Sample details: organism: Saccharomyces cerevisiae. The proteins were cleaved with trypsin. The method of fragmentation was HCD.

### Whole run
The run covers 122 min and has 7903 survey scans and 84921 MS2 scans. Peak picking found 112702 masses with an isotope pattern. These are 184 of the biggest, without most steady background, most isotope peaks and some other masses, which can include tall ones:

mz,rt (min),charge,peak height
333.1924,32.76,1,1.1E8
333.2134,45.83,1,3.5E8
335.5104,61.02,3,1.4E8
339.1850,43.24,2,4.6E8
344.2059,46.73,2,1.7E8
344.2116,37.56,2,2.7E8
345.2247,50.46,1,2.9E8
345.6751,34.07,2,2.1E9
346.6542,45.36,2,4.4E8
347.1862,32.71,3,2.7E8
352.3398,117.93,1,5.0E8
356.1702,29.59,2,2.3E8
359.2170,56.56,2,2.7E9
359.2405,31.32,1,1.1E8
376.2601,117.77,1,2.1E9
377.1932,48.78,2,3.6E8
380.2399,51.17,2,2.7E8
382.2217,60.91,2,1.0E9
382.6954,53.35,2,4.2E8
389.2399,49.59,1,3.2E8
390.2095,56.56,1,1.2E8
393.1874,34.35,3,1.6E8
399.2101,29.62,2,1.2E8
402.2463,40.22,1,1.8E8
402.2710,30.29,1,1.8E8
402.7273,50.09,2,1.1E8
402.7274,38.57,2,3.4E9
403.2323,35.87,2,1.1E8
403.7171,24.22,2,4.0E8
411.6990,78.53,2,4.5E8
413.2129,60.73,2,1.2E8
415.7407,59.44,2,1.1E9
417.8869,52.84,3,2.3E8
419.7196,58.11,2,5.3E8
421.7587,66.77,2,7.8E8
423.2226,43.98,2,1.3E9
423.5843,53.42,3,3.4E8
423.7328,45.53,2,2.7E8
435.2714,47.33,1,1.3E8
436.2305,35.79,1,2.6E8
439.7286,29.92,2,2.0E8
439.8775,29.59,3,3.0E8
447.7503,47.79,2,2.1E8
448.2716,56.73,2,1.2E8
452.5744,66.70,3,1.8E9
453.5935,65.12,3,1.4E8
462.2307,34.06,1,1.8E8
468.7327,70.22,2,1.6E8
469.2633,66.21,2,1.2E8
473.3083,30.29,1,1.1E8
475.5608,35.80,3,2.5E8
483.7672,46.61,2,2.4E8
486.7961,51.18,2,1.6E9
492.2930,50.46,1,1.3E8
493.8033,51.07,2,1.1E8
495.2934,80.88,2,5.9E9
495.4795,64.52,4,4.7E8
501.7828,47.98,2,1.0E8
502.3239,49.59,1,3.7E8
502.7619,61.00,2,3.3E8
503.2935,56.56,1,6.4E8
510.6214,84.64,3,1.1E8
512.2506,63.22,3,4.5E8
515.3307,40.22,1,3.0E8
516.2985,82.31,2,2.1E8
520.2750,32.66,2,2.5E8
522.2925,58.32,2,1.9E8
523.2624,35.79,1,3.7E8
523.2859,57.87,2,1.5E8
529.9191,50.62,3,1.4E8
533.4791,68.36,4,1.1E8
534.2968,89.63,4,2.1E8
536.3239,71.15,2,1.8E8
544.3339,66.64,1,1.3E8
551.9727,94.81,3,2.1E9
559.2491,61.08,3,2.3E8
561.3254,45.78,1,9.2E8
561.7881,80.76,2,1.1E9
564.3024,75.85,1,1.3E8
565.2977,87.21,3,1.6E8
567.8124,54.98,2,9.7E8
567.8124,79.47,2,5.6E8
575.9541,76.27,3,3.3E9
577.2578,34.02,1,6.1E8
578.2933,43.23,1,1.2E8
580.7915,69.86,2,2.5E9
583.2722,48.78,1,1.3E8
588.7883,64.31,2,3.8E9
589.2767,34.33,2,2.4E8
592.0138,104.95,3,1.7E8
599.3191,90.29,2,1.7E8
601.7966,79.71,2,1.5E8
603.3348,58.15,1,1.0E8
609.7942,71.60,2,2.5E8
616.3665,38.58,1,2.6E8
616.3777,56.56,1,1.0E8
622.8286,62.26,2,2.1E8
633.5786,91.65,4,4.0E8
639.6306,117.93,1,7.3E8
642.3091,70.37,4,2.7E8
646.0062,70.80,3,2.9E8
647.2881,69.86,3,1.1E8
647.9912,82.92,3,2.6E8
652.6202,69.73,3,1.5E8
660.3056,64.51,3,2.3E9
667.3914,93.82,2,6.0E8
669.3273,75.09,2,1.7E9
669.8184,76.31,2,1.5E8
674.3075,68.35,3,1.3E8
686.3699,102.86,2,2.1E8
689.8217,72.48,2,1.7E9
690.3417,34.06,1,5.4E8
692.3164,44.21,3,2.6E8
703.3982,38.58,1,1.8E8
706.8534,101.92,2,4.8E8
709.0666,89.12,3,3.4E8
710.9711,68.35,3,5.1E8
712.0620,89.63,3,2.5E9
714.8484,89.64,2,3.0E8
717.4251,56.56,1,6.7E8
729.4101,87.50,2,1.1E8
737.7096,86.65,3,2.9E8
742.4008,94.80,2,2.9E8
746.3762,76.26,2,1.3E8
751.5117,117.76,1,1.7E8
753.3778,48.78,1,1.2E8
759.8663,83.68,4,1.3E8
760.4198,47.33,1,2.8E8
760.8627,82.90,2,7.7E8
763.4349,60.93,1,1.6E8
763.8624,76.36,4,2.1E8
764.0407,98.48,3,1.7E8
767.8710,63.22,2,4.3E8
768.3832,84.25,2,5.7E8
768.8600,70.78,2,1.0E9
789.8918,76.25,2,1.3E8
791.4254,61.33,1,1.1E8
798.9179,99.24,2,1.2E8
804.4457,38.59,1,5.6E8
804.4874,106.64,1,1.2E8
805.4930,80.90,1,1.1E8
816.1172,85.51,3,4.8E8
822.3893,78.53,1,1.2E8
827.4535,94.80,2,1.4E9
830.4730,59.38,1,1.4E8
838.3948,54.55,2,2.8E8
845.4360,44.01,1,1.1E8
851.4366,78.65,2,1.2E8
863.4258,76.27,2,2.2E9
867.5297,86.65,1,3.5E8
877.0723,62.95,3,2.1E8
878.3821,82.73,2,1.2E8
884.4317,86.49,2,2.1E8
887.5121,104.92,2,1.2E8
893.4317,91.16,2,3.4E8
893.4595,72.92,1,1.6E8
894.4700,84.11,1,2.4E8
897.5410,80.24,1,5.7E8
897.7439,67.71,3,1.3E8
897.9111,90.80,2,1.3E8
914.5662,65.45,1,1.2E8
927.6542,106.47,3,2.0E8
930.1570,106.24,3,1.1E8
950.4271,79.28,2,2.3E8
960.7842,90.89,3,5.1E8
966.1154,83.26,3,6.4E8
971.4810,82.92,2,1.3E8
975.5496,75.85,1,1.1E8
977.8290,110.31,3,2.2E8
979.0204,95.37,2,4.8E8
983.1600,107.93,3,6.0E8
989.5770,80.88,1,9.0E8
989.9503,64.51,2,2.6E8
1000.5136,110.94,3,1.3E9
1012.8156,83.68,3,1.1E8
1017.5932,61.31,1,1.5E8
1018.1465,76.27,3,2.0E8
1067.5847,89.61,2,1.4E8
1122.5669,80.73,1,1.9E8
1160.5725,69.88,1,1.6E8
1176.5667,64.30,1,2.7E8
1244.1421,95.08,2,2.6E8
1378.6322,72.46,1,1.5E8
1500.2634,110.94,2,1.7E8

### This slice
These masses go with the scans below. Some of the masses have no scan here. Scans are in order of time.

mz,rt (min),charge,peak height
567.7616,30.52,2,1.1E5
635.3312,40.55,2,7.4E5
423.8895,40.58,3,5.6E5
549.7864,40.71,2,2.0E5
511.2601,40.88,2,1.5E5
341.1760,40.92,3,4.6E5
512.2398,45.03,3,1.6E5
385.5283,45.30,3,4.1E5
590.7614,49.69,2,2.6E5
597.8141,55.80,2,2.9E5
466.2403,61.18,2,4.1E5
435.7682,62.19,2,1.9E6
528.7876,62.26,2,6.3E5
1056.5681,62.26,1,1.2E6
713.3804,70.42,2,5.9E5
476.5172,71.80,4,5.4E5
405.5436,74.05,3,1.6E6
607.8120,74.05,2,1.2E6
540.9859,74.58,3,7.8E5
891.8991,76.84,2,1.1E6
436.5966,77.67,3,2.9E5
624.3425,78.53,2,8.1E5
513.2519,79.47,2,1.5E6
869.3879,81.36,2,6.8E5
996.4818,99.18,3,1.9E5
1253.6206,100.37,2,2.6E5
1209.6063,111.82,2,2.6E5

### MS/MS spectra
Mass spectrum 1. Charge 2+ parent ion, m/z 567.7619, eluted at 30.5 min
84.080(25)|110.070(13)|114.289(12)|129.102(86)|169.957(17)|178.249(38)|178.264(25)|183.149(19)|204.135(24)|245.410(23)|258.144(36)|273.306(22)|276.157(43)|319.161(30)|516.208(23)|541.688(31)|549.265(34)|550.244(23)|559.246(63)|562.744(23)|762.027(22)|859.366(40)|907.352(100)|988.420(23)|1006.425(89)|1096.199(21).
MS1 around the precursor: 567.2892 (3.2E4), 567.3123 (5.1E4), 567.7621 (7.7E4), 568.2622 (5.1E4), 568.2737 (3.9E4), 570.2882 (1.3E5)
Fragment assignments: [(276.157, "y2"), (907.352, "y7"), (1006.425, "y8"), (859.366, "b7"), (988.420, "b8"), (129.102, "y1-H2O"), (258.144, "y2-H2O"), (559.246, "precursor-NH3^2"), (84.080, "immonium K-NH3")]
Possible sequences:
1. KVDEEEEEK, probability 0.98

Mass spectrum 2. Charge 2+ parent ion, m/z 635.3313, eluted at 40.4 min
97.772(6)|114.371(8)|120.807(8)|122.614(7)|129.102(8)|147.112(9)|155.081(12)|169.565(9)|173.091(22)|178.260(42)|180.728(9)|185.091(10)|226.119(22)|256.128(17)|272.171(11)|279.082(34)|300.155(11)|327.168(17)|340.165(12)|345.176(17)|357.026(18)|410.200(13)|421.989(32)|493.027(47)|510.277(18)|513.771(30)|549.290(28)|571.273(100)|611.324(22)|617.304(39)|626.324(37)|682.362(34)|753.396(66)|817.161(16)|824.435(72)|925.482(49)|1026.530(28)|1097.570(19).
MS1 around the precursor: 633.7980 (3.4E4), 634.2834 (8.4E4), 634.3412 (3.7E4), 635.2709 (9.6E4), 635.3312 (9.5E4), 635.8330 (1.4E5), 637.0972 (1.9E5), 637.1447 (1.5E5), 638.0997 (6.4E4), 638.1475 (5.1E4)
Fragment assignments: [(272.171, "y2"), (510.277, "y4"), (611.324, "y5"), (682.362, "y6"), (753.396, "y7"), (824.435, "y8"), (925.482, "y9"), (1026.530, "y10"), (513.771, "y10^2"), (1097.570, "y11"), (549.290, "y11^2"), (173.091, "b2"), (345.176, "b4"), (155.081, "b2-H2O"), (226.119, "b3-H2O"), (327.168, "b4-H2O"), (626.324, "precursor-H2O^2")]
Possible sequences:
1. ATATTAAATHTPR, probability 0.99

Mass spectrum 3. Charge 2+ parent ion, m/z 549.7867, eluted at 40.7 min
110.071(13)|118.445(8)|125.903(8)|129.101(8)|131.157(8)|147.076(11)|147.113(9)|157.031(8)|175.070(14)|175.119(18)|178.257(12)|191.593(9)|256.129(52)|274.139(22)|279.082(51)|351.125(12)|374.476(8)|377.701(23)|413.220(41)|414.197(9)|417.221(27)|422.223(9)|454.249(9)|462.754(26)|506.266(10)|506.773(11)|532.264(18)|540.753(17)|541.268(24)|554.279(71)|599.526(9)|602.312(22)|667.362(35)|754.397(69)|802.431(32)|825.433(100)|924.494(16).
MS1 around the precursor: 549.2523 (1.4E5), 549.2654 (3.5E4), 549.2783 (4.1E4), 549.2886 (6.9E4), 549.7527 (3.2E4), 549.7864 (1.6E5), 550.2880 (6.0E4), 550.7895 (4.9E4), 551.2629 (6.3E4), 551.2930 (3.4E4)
Fragment assignments: [(175.119, "y1"), (417.221, "y3"), (554.279, "y4"), (667.362, "y5"), (754.397, "y6"), (377.701, "y6^2"), (825.433, "y7"), (413.220, "y7^2"), (924.494, "y8"), (462.754, "y8^2"), (506.266, "y9^2"), (175.070, "b2"), (274.139, "b3"), (256.129, "b3-H2O"), (414.197, "b5-H2O"), (147.076, "a2"), (541.268, "precursor-NH3^2"), (110.071, "immonium H")]
Possible sequences:
1. SSVASIHNQR, probability 0.99

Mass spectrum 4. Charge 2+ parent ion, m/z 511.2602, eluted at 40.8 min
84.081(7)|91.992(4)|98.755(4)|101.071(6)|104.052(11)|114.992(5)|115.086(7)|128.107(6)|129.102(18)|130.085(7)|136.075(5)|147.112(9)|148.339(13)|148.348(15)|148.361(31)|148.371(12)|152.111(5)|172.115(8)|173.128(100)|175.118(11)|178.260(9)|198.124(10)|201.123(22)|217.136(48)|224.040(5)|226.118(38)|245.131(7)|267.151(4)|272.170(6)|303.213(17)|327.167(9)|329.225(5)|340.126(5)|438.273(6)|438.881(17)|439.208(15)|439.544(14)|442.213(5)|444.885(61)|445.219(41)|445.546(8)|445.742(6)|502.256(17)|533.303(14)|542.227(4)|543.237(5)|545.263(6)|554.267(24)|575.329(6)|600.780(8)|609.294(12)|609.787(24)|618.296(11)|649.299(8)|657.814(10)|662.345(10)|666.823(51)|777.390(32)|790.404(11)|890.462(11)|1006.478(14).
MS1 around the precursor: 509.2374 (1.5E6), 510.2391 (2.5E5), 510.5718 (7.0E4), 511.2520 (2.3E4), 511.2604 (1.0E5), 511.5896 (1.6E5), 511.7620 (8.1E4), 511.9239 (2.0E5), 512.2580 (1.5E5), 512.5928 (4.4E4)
Fragment assignments: [(147.112, "y1"), (438.273, "y3"), (575.329, "y4"), (777.390, "y6"), (890.462, "y7"), (445.742, "y7^2"), (245.131, "b2"), (129.102, "y1-H2O"), (130.085, "y1-NH3"), (217.136, "a2"), (502.256, "precursor-H2O^2"), (84.081, "immonium K-NH3"), (104.052, "immonium M"), (136.075, "immonium Y")]
Possible sequences:
1. MLSDHYKK, probability 0.95
Further peaks fit a co-eluting peptide: TVPQTSEQETEKR (3+), giving y1 175.118, b2 201.123, y2 303.213, y4 533.303, y5 662.345, y6 790.404, y8 1006.478

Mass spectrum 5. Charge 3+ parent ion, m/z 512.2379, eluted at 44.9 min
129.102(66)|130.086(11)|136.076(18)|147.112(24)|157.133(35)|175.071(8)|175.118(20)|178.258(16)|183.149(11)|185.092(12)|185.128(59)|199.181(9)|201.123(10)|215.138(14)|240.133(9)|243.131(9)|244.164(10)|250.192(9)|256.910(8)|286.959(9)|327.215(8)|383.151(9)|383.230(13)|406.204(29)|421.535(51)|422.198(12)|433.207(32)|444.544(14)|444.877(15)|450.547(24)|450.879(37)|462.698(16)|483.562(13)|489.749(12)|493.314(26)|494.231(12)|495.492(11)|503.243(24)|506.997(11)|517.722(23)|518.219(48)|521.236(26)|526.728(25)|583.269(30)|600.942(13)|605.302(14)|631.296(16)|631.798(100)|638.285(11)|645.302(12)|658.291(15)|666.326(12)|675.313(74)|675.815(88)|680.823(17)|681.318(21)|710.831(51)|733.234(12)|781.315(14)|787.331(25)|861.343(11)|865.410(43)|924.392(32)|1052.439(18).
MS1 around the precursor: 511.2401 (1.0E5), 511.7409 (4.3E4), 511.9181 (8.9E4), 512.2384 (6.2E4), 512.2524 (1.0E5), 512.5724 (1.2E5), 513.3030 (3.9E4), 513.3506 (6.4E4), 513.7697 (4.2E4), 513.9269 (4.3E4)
Fragment assignments: [(175.118, "y1"), (503.243, "y4"), (631.296, "y5"), (865.410, "y7"), (433.207, "y7^2"), (489.749, "y8^2"), (645.302, "y10^2"), (680.823, "y11^2"), (175.071, "b2")]
Possible sequences:
1. SSAC[+71.0371]HIPHQC[+71.0371]GPR, probability 0.90

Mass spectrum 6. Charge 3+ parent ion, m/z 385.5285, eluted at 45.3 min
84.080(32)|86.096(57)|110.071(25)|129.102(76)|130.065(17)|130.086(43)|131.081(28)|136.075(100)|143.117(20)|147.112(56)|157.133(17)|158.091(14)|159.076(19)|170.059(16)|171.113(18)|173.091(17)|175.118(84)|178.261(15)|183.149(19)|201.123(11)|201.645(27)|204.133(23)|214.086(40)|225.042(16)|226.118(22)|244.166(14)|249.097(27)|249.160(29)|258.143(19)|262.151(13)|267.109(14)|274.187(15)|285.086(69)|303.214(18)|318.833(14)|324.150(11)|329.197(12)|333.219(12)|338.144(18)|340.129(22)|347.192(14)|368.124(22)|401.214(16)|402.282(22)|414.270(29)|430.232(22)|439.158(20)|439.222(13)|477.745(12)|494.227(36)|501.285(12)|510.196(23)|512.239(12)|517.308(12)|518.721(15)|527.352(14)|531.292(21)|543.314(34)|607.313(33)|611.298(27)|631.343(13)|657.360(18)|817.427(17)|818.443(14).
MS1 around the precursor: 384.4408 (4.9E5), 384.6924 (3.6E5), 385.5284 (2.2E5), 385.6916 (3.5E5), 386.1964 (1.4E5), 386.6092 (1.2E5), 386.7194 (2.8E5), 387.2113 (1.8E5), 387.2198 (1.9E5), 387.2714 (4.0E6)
Fragment assignments: [(147.112, "y1"), (303.214, "y2"), (402.282, "y3"), (201.645, "y3^2"), (517.308, "y4"), (631.343, "y5"), (817.427, "y6"), (477.745, "y7^2"), (318.833, "y7^3"), (338.144, "b3"), (129.102, "y1-H2O"), (130.086, "y1-NH3"), (173.091, "a2"), (84.080, "immonium K-NH3"), (110.071, "immonium H")]
Possible sequences:
1. AEHWNDVRK, probability 0.99

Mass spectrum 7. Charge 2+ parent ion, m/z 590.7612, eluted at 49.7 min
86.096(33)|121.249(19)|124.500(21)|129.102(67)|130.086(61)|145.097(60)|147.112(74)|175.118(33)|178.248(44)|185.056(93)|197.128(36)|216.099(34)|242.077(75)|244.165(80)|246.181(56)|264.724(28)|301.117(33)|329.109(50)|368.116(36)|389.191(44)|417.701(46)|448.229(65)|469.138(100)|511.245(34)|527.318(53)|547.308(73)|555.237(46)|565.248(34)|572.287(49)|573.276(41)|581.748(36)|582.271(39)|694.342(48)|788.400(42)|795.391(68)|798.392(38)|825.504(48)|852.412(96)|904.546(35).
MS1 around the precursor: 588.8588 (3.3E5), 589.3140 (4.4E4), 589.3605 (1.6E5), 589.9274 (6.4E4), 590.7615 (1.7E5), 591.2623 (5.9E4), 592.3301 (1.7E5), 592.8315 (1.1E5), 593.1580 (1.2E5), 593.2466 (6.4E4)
Fragment assignments: [(147.112, "y1"), (246.181, "y2"), (547.308, "y5"), (694.342, "y6"), (795.391, "y7"), (852.412, "y8"), (185.056, "b2"), (242.077, "b3"), (329.109, "b4"), (129.102, "y1-H2O"), (130.086, "y1-NH3"), (389.191, "y7-H2O^2"), (417.701, "y8-H2O^2"), (368.116, "b5-H2O")]
Possible sequences:
1. SN(-nh3)GSGTM(ox)SDVVK, probability 0.75

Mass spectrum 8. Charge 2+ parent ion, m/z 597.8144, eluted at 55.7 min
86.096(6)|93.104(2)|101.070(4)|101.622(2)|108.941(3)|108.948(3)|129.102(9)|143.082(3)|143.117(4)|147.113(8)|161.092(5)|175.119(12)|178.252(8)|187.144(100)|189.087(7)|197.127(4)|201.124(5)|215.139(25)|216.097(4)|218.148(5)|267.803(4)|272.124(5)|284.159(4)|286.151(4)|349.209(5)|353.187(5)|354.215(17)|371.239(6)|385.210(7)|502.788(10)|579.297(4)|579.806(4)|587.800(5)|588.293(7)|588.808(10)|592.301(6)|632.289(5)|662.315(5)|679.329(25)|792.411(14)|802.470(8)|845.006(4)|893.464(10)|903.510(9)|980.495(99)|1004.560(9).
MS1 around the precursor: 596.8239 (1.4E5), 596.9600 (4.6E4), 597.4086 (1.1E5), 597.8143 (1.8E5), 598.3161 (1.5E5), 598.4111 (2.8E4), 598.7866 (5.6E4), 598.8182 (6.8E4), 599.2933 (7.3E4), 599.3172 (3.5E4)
Fragment assignments: [(147.113, "y1"), (349.209, "y3"), (592.301, "y5"), (679.329, "y6"), (792.411, "y7"), (893.464, "y8"), (980.495, "y9"), (215.139, "b2"), (129.102, "y1-H2O"), (197.127, "b2-H2O"), (284.159, "b3-H2O"), (385.210, "b4-H2O"), (187.144, "a2"), (588.808, "precursor-H2O^2"), (161.092, "ST-CO internal"), (189.087, "ST internal"), (201.124, "IS internal"), (86.096, "immonium L/I")]
Possible sequences:
1. TISTLSNETTK, probability 0.99

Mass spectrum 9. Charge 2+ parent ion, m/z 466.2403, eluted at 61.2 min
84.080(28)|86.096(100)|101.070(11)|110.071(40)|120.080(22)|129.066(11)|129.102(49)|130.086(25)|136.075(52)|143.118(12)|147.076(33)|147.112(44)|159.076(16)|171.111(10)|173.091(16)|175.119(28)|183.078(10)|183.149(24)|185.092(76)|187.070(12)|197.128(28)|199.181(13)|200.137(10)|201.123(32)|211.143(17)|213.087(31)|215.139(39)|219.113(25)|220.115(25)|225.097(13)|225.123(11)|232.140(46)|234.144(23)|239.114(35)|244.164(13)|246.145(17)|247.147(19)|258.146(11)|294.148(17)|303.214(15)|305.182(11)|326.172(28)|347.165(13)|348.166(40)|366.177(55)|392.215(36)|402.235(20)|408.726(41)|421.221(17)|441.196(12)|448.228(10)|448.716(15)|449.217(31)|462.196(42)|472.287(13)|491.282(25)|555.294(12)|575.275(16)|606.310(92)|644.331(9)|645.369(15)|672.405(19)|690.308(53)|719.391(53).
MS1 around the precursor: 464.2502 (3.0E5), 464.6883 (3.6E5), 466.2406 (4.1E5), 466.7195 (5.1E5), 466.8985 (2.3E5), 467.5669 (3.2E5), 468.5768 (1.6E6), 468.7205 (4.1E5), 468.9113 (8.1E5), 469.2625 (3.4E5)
Fragment assignments: [(147.112, "y1"), (234.144, "y2"), (305.182, "y3"), (392.215, "y4"), (491.282, "y5"), (246.145, "y5^2"), (606.310, "y6"), (719.391, "y7"), (408.726, "y8^2"), (213.087, "b2"), (326.172, "b3"), (441.196, "b4"), (129.102, "y1-H2O"), (130.086, "y1-NH3"), (185.092, "a2"), (258.146, "VSA internal"), (84.080, "immonium K-NH3"), (86.096, "immonium L/I")]
Possible sequences:
1. DPLDVSASK, probability 0.99

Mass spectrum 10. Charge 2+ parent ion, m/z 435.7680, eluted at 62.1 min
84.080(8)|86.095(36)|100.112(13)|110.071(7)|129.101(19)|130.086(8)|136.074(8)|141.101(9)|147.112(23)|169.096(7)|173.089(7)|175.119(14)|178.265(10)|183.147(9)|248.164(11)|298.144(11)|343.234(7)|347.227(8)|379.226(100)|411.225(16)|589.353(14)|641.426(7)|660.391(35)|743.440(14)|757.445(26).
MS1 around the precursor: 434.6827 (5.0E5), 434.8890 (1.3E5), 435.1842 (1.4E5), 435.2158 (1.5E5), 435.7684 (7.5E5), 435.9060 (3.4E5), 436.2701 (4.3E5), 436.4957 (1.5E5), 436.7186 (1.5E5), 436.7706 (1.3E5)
Fragment assignments: [(147.112, "y1"), (248.164, "y2"), (347.227, "y3"), (589.353, "y5"), (660.391, "y6"), (757.445, "y7"), (379.226, "y7^2"), (411.225, "b4"), (129.101, "y1-H2O"), (130.086, "y1-NH3"), (183.147, "a2"), (141.101, "PA-CO internal"), (169.096, "PA internal"), (84.080, "immonium K-NH3"), (86.095, "immonium L/I")]
Possible sequences:
1. IPAEIVTK, probability 0.99

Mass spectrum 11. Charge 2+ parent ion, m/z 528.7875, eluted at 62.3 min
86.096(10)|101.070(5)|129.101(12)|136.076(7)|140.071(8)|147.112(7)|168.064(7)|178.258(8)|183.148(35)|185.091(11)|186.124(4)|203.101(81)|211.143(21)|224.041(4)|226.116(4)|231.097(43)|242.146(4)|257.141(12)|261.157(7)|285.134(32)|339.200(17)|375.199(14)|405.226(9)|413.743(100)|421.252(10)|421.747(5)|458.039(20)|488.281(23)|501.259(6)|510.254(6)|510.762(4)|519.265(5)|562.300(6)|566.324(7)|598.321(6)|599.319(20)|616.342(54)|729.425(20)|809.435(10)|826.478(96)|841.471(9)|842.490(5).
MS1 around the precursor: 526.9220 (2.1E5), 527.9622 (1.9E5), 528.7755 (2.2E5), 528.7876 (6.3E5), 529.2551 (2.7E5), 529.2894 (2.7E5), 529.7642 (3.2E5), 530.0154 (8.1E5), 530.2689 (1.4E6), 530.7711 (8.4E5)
Fragment assignments: [(147.112, "y1"), (261.157, "y2"), (375.199, "y3"), (488.281, "y4"), (616.342, "y5"), (729.425, "y6"), (826.478, "y7"), (413.743, "y7^2"), (231.097, "b2"), (129.101, "y1-H2O"), (599.319, "y5-NH3"), (405.226, "y7-NH3^2"), (203.101, "a2"), (183.148, "PI-CO internal"), (211.143, "PI internal"), (339.200, "PIQ internal"), (86.096, "immonium L/I"), (101.070, "immonium Q")]
Possible sequences:
1. TEPIQLNNK, probability 0.99

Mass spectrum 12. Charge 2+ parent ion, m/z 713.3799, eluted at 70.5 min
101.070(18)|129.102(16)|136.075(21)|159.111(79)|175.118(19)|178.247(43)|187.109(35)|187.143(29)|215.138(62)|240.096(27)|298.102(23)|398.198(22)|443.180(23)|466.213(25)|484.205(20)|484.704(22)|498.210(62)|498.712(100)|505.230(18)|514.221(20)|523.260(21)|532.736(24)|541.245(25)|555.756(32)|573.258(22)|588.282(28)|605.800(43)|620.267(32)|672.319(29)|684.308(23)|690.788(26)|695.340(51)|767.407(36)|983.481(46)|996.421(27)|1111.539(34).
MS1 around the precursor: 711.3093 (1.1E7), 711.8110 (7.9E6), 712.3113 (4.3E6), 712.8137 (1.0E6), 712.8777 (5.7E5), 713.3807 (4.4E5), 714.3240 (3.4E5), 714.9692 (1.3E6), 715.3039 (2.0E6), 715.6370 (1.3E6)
Fragment assignments: [(175.118, "y1"), (767.407, "y6"), (983.481, "y8"), (1111.539, "y9"), (605.800, "y10^2"), (215.138, "b2"), (398.198, "b7^2"), (187.143, "a2"), (101.070, "immonium Q")]
Possible sequences:
1. TLVQSEHNILDR with an M+1 precursor, probability 0.99

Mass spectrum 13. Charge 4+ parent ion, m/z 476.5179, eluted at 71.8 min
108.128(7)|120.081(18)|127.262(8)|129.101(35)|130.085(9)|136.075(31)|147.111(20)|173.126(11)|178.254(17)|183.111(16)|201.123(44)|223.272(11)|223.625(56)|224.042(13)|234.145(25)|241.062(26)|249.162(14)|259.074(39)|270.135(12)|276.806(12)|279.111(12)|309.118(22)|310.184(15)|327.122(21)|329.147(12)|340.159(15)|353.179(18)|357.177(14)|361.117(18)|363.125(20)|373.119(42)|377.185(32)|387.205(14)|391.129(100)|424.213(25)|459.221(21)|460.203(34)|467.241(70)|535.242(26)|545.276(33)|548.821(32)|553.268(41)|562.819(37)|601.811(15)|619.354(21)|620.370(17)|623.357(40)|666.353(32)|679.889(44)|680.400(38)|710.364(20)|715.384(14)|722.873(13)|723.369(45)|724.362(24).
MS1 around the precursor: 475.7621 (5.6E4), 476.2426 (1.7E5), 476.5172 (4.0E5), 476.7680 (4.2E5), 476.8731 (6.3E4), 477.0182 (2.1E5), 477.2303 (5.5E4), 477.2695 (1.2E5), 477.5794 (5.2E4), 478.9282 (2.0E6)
Fragment assignments: [(147.111, "y1"), (424.213, "y3"), (553.268, "y4"), (666.353, "y5"), (623.357, "y10^2"), (679.889, "y11^2"), (377.185, "b3"), (545.276, "b5"), (562.819, "b10^2"), (619.354, "b11^2"), (129.101, "y1-H2O"), (130.085, "y1-NH3"), (535.242, "y4-H2O"), (357.177, "LEN internal"), (136.075, "immonium Y")]
Possible sequences:
1. KM(ox)TPALNRPVLLENYK, probability 0.99

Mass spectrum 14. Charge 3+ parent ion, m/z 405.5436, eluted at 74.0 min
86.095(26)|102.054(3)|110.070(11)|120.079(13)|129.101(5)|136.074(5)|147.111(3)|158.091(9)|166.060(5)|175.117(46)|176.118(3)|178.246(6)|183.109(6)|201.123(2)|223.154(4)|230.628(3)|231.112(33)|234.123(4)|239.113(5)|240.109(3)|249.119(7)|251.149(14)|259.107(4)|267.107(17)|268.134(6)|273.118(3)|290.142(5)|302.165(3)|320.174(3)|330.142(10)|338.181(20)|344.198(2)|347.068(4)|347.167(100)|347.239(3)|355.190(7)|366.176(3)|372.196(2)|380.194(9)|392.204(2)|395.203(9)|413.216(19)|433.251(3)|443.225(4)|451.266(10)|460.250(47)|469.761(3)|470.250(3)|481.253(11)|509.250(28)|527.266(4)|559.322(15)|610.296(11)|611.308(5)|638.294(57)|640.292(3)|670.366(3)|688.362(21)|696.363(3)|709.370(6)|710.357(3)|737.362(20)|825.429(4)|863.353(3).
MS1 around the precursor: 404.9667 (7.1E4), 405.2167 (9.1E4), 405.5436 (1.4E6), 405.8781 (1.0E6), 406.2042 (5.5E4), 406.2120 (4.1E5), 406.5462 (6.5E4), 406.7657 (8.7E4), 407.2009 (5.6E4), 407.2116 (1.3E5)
Fragment assignments: [(175.117, "y1"), (290.142, "y2"), (347.167, "y3"), (460.250, "y4"), (230.628, "y4^2"), (559.322, "y5"), (688.362, "y6"), (825.429, "y7"), (413.216, "y7^2"), (469.761, "y8^2"), (527.266, "b4"), (158.091, "y1-NH3"), (273.118, "y2-NH3"), (330.142, "y3-NH3"), (443.225, "y4-NH3"), (259.107, "b2-H2O"), (372.196, "b3-H2O"), (509.250, "b4-H2O"), (638.294, "b5-H2O"), (737.362, "b6-H2O"), (102.054, "a1"), (249.119, "a2"), (223.154, "IH-CO internal"), (239.113, "HE-CO internal"), (251.149, "IH internal"), (267.107, "HE internal"), (366.176, "HEV internal"), (380.194, "IHE internal"), (86.095, "immonium L/I"), (110.070, "immonium H"), (120.079, "immonium F"), (176.118, "y1 13C")]
Possible sequences:
1. EFIHEVIGDR, probability 0.99

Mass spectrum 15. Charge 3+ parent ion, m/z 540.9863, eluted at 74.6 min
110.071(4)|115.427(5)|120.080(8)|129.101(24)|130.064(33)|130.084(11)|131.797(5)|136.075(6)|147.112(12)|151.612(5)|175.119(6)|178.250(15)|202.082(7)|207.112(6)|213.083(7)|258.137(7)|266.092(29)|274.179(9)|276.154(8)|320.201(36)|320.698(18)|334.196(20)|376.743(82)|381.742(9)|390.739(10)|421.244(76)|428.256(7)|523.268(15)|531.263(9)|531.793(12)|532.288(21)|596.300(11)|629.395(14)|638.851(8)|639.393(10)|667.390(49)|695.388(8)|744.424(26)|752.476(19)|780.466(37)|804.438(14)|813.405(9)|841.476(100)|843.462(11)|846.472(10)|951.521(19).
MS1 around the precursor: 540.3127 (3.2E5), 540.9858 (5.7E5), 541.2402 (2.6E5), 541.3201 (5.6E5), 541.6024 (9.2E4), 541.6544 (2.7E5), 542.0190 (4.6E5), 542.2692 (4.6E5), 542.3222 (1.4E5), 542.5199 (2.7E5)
Fragment assignments: [(147.112, "y1"), (629.395, "y6"), (744.424, "y7"), (841.476, "y8"), (421.244, "y8^2"), (667.390, "b6"), (334.196, "b6^2"), (780.466, "b7"), (390.739, "b7^2"), (638.851, "b12^2"), (129.101, "y1-H2O"), (130.084, "y1-NH3"), (639.393, "a6"), (752.476, "a7"), (596.300, "PN(deam)GLNV internal")]
Possible sequences:
1. RKPDGILPN(deam)GLNVVK, probability 0.90

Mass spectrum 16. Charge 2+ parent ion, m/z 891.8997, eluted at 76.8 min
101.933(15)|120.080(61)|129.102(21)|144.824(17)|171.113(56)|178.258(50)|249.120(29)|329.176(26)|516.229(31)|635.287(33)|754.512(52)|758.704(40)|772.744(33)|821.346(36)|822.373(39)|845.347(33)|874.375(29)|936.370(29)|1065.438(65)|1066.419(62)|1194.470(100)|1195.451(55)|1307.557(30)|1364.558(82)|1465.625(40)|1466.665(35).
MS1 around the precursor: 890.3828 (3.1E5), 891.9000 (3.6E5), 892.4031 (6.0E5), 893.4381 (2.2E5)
Fragment assignments: [(635.287, "y5"), (821.346, "y7"), (936.370, "y8"), (1065.438, "y9"), (1194.470, "y10"), (1307.557, "y11"), (1364.558, "y12"), (1465.625, "y13"), (171.113, "b2"), (129.102, "y1-H2O"), (516.229, "y4-H2O"), (120.080, "immonium F")]
Possible sequences:
1. VAFTGLEEDGETEEEK, probability 0.99

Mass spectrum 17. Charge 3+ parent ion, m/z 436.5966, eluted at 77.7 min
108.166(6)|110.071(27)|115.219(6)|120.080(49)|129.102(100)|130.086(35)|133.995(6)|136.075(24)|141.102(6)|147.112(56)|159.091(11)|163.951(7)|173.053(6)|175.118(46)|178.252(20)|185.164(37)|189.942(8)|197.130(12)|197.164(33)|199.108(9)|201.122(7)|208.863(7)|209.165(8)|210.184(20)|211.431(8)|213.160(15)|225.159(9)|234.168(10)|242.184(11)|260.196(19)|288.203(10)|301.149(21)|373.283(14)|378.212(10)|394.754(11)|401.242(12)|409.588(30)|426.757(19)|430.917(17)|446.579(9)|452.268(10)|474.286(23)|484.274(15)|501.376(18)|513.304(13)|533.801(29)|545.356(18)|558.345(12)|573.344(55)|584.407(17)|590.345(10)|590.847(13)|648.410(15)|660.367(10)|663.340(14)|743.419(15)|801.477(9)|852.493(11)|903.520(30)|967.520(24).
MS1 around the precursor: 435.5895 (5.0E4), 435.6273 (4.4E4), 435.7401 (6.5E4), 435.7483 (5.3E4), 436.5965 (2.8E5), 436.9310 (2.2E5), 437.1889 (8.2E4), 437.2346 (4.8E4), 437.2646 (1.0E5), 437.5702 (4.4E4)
Fragment assignments: [(147.112, "y1"), (260.196, "y2"), (373.283, "y3"), (501.376, "y4"), (648.410, "y5"), (852.493, "y7"), (426.757, "y7^2"), (967.520, "y8"), (484.274, "y8^2"), (533.801, "y9^2"), (590.345, "y10^2"), (242.184, "b2"), (513.304, "b5"), (660.367, "b6"), (129.102, "y1-H2O"), (130.086, "y1-NH3"), (394.754, "y7-CH4SO^2"), (452.268, "y8-CH4SO^2"), (558.345, "y10-CH4SO^2"), (225.159, "b2-NH3"), (430.917, "precursor-NH3^3"), (120.080, "immonium F"), (590.847, "y10^2 13C")]
Possible sequences:
1. KIVDGFM(ox)KLLK, probability 0.99

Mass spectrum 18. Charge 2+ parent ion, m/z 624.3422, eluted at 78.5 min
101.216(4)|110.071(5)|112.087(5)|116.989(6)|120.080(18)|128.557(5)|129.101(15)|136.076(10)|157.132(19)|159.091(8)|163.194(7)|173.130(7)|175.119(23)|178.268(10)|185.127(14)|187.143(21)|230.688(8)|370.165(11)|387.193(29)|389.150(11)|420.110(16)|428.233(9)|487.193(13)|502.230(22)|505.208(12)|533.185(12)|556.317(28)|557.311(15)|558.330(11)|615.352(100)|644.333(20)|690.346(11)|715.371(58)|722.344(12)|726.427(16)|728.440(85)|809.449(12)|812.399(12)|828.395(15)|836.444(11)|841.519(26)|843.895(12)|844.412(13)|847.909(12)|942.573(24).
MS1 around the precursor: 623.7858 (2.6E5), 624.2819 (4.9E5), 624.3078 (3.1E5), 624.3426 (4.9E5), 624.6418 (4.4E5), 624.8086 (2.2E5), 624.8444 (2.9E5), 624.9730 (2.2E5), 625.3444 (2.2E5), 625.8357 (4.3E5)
Fragment assignments: [(175.119, "y1"), (558.330, "y6"), (615.352, "y7"), (728.440, "y8"), (841.519, "y9"), (942.573, "y10"), (690.346, "b7"), (389.150, "b4-H2O"), (502.230, "b5-H2O"), (112.087, "immonium R-NH3")]
Possible sequences:
1. GTM(ox)TLIGGVVAGR, probability 0.99

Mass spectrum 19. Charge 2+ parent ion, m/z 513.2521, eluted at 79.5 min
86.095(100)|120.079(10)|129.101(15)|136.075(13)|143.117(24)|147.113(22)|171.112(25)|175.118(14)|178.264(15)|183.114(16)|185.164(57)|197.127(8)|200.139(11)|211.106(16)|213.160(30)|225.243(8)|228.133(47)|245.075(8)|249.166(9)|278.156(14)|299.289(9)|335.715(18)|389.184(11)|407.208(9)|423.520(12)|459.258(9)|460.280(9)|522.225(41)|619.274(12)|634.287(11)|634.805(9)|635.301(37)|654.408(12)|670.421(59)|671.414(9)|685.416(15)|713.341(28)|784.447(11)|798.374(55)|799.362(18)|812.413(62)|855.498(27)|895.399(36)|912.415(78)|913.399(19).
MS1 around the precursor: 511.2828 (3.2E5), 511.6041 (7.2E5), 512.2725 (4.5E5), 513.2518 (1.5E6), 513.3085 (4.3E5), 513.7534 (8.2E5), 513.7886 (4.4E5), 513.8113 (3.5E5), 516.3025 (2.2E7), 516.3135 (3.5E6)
Fragment assignments: [(147.113, "y1"), (278.156, "y2"), (522.225, "y4"), (635.301, "y5"), (798.374, "y6"), (912.415, "y7"), (228.133, "b2"), (129.101, "y1-H2O"), (389.184, "y3-H2O"), (895.399, "y7-NH3"), (211.106, "b2-NH3"), (200.139, "a2"), (86.095, "immonium L/I"), (136.075, "immonium Y")]
Possible sequences:
1. INYLDEMK, probability 0.99

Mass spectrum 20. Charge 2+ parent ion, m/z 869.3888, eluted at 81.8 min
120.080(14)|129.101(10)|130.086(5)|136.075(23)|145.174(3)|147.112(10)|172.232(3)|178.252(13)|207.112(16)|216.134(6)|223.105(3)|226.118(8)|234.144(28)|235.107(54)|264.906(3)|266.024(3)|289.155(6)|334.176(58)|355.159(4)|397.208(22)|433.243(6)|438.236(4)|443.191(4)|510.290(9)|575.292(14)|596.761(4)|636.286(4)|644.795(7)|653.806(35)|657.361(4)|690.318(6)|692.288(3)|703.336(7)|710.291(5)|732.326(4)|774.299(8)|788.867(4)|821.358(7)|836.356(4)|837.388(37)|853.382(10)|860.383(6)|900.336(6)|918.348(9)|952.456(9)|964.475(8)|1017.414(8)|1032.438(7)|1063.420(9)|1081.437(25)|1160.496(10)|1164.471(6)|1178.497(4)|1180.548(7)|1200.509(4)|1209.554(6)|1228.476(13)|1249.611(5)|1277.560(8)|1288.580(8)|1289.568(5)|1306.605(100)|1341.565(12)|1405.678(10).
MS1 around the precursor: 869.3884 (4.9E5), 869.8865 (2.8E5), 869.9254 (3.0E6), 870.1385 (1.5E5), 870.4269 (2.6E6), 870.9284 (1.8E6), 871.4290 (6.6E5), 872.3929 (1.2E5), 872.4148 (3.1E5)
Fragment assignments: [(147.112, "y1"), (234.144, "y2"), (397.208, "y3"), (510.290, "y4"), (657.361, "y5"), (964.475, "y8"), (1180.548, "y10"), (443.191, "b4"), (774.299, "b7"), (918.348, "b9"), (1228.476, "b11"), (1341.565, "b12"), (129.101, "y1-H2O"), (130.086, "y1-NH3"), (216.134, "y2-H2O"), (1277.560, "y11-H2O"), (900.336, "b9-H2O"), (1017.414, "b10-CH4SO"), (837.388, "precursor-CH4SO^2"), (860.383, "precursor-H2O^2"), (120.080, "immonium F"), (136.075, "immonium Y")]
Possible sequences:
1. PPTM(ox)DTDGSYFLYSK, probability 0.99

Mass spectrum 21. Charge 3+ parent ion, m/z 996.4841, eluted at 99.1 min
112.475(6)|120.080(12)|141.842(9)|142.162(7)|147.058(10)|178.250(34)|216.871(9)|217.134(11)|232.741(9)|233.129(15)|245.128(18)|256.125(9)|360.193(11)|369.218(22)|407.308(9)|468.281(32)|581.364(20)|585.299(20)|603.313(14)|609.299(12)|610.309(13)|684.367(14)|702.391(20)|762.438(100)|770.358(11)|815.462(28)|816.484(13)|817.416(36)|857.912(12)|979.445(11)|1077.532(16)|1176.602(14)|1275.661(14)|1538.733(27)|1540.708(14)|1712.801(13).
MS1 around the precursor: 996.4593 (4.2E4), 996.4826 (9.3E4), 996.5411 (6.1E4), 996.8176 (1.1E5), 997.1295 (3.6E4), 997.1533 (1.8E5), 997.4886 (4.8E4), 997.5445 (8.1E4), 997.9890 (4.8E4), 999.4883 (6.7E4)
Fragment assignments: [(1538.733, "y14"), (1712.801, "y15"), (817.416, "b7"), (1077.532, "b9"), (1176.602, "b10"), (1275.661, "b11"), (360.193, "VPY internal"), (120.080, "immonium F")]
Possible sequences:
1. KNEAFQVPYVVC[+71.0371]PDDTETLFSSTTPK, probability 0.60

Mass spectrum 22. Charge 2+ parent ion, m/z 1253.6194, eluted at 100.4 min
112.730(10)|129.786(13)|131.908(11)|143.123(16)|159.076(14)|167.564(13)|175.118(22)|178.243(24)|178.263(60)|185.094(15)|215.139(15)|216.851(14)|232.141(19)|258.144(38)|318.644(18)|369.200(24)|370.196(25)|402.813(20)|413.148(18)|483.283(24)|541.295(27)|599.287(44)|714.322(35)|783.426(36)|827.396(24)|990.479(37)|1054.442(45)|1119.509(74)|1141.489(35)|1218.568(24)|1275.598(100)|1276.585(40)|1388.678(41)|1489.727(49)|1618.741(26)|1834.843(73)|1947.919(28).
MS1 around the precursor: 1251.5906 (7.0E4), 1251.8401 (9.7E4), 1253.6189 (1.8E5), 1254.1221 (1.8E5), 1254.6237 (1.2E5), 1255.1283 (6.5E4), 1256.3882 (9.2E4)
Fragment assignments: [(175.118, "y1"), (232.141, "y2"), (369.200, "y3"), (599.287, "y5"), (714.322, "y6"), (827.396, "y7"), (990.479, "y8"), (1119.509, "y9"), (1218.568, "y10"), (1275.598, "y11"), (1388.678, "y12"), (1489.727, "y13"), (1618.741, "y14"), (1834.843, "y16"), (1947.919, "y17"), (159.076, "b2"), (258.144, "b3"), (541.295, "b6-H2O"), (215.139, "IT internal")]
Possible sequences:
1. TGVITSITDETLGVEYLDTEHGR, probability 0.99

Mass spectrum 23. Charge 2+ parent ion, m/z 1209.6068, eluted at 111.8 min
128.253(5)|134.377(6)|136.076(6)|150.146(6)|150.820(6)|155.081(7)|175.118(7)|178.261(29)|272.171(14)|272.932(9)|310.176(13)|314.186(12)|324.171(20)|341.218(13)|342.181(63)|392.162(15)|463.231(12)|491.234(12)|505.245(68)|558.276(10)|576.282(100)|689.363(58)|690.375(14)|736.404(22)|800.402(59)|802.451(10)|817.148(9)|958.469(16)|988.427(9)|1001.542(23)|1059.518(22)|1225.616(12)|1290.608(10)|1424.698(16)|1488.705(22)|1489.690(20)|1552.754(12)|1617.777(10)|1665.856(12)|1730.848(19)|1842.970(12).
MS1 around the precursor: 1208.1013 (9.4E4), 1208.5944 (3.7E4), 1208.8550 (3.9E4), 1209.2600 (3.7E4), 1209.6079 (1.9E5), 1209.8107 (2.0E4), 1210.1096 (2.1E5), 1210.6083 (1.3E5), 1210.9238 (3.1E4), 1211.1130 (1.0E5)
Fragment assignments: [(310.176, "y2"), (800.402, "y6"), (958.469, "y8"), (1059.518, "y9"), (1488.705, "y13"), (342.181, "b2"), (505.245, "b3"), (576.282, "b4"), (689.363, "b5"), (802.451, "b6"), (1001.542, "b8"), (736.404, "y6-CH4SO"), (1225.616, "y11-CH4SO"), (1424.698, "y13-CH4SO"), (1552.754, "y14-CH4SO"), (1665.856, "y15-CH4SO"), (324.171, "b2-H2O"), (558.276, "b4-H2O"), (314.186, "a2"), (392.162, "PFM(ox) internal"), (491.234, "PFM(ox)V internal"), (136.076, "immonium Y")]
Possible sequences:
1. (ac)-LWYAILQAQTETGTPFM(ox)VYK, probability 0.90

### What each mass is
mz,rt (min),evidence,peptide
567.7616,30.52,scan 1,KVDEEEEEK
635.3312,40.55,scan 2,ATATTAAATHTPR
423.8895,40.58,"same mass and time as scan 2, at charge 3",ATATTAAATHTPR
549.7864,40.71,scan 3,SSVASIHNQR
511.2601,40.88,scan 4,MLSDHYKK
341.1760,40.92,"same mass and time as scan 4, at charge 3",MLSDHYKK
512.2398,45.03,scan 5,SSAC[+71.0371]HIPHQC[+71.0371]GPR
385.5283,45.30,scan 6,AEHWNDVRK
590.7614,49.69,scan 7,SN(-nh3)GSGTM(ox)SDVVK (uncertain)
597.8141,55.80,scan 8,TISTLSNETTK
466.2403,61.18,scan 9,DPLDVSASK
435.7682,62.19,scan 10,IPAEIVTK
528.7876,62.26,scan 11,TEPIQLNNK
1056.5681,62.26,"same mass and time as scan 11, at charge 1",TEPIQLNNK
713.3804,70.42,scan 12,TLVQSEHNILDR with an M+1 precursor
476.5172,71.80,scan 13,KM(ox)TPALNRPVLLENYK
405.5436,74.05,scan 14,EFIHEVIGDR
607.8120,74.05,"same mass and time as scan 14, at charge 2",EFIHEVIGDR
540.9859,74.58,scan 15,RKPDGILPN(deam)GLNVVK
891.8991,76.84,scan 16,VAFTGLEEDGETEEEK
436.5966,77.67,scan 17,KIVDGFM(ox)KLLK
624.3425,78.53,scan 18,GTM(ox)TLIGGVVAGR
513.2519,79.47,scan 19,INYLDEMK
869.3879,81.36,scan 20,PPTM(ox)DTDGSYFLYSK
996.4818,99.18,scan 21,KNEAFQVPYVVC[+71.0371]PDDTETLFSSTTPK (uncertain)
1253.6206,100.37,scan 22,TGVITSITDETLGVEYLDTEHGR
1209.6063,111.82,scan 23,(ac)-LWYAILQAQTETGTPFM(ox)VYK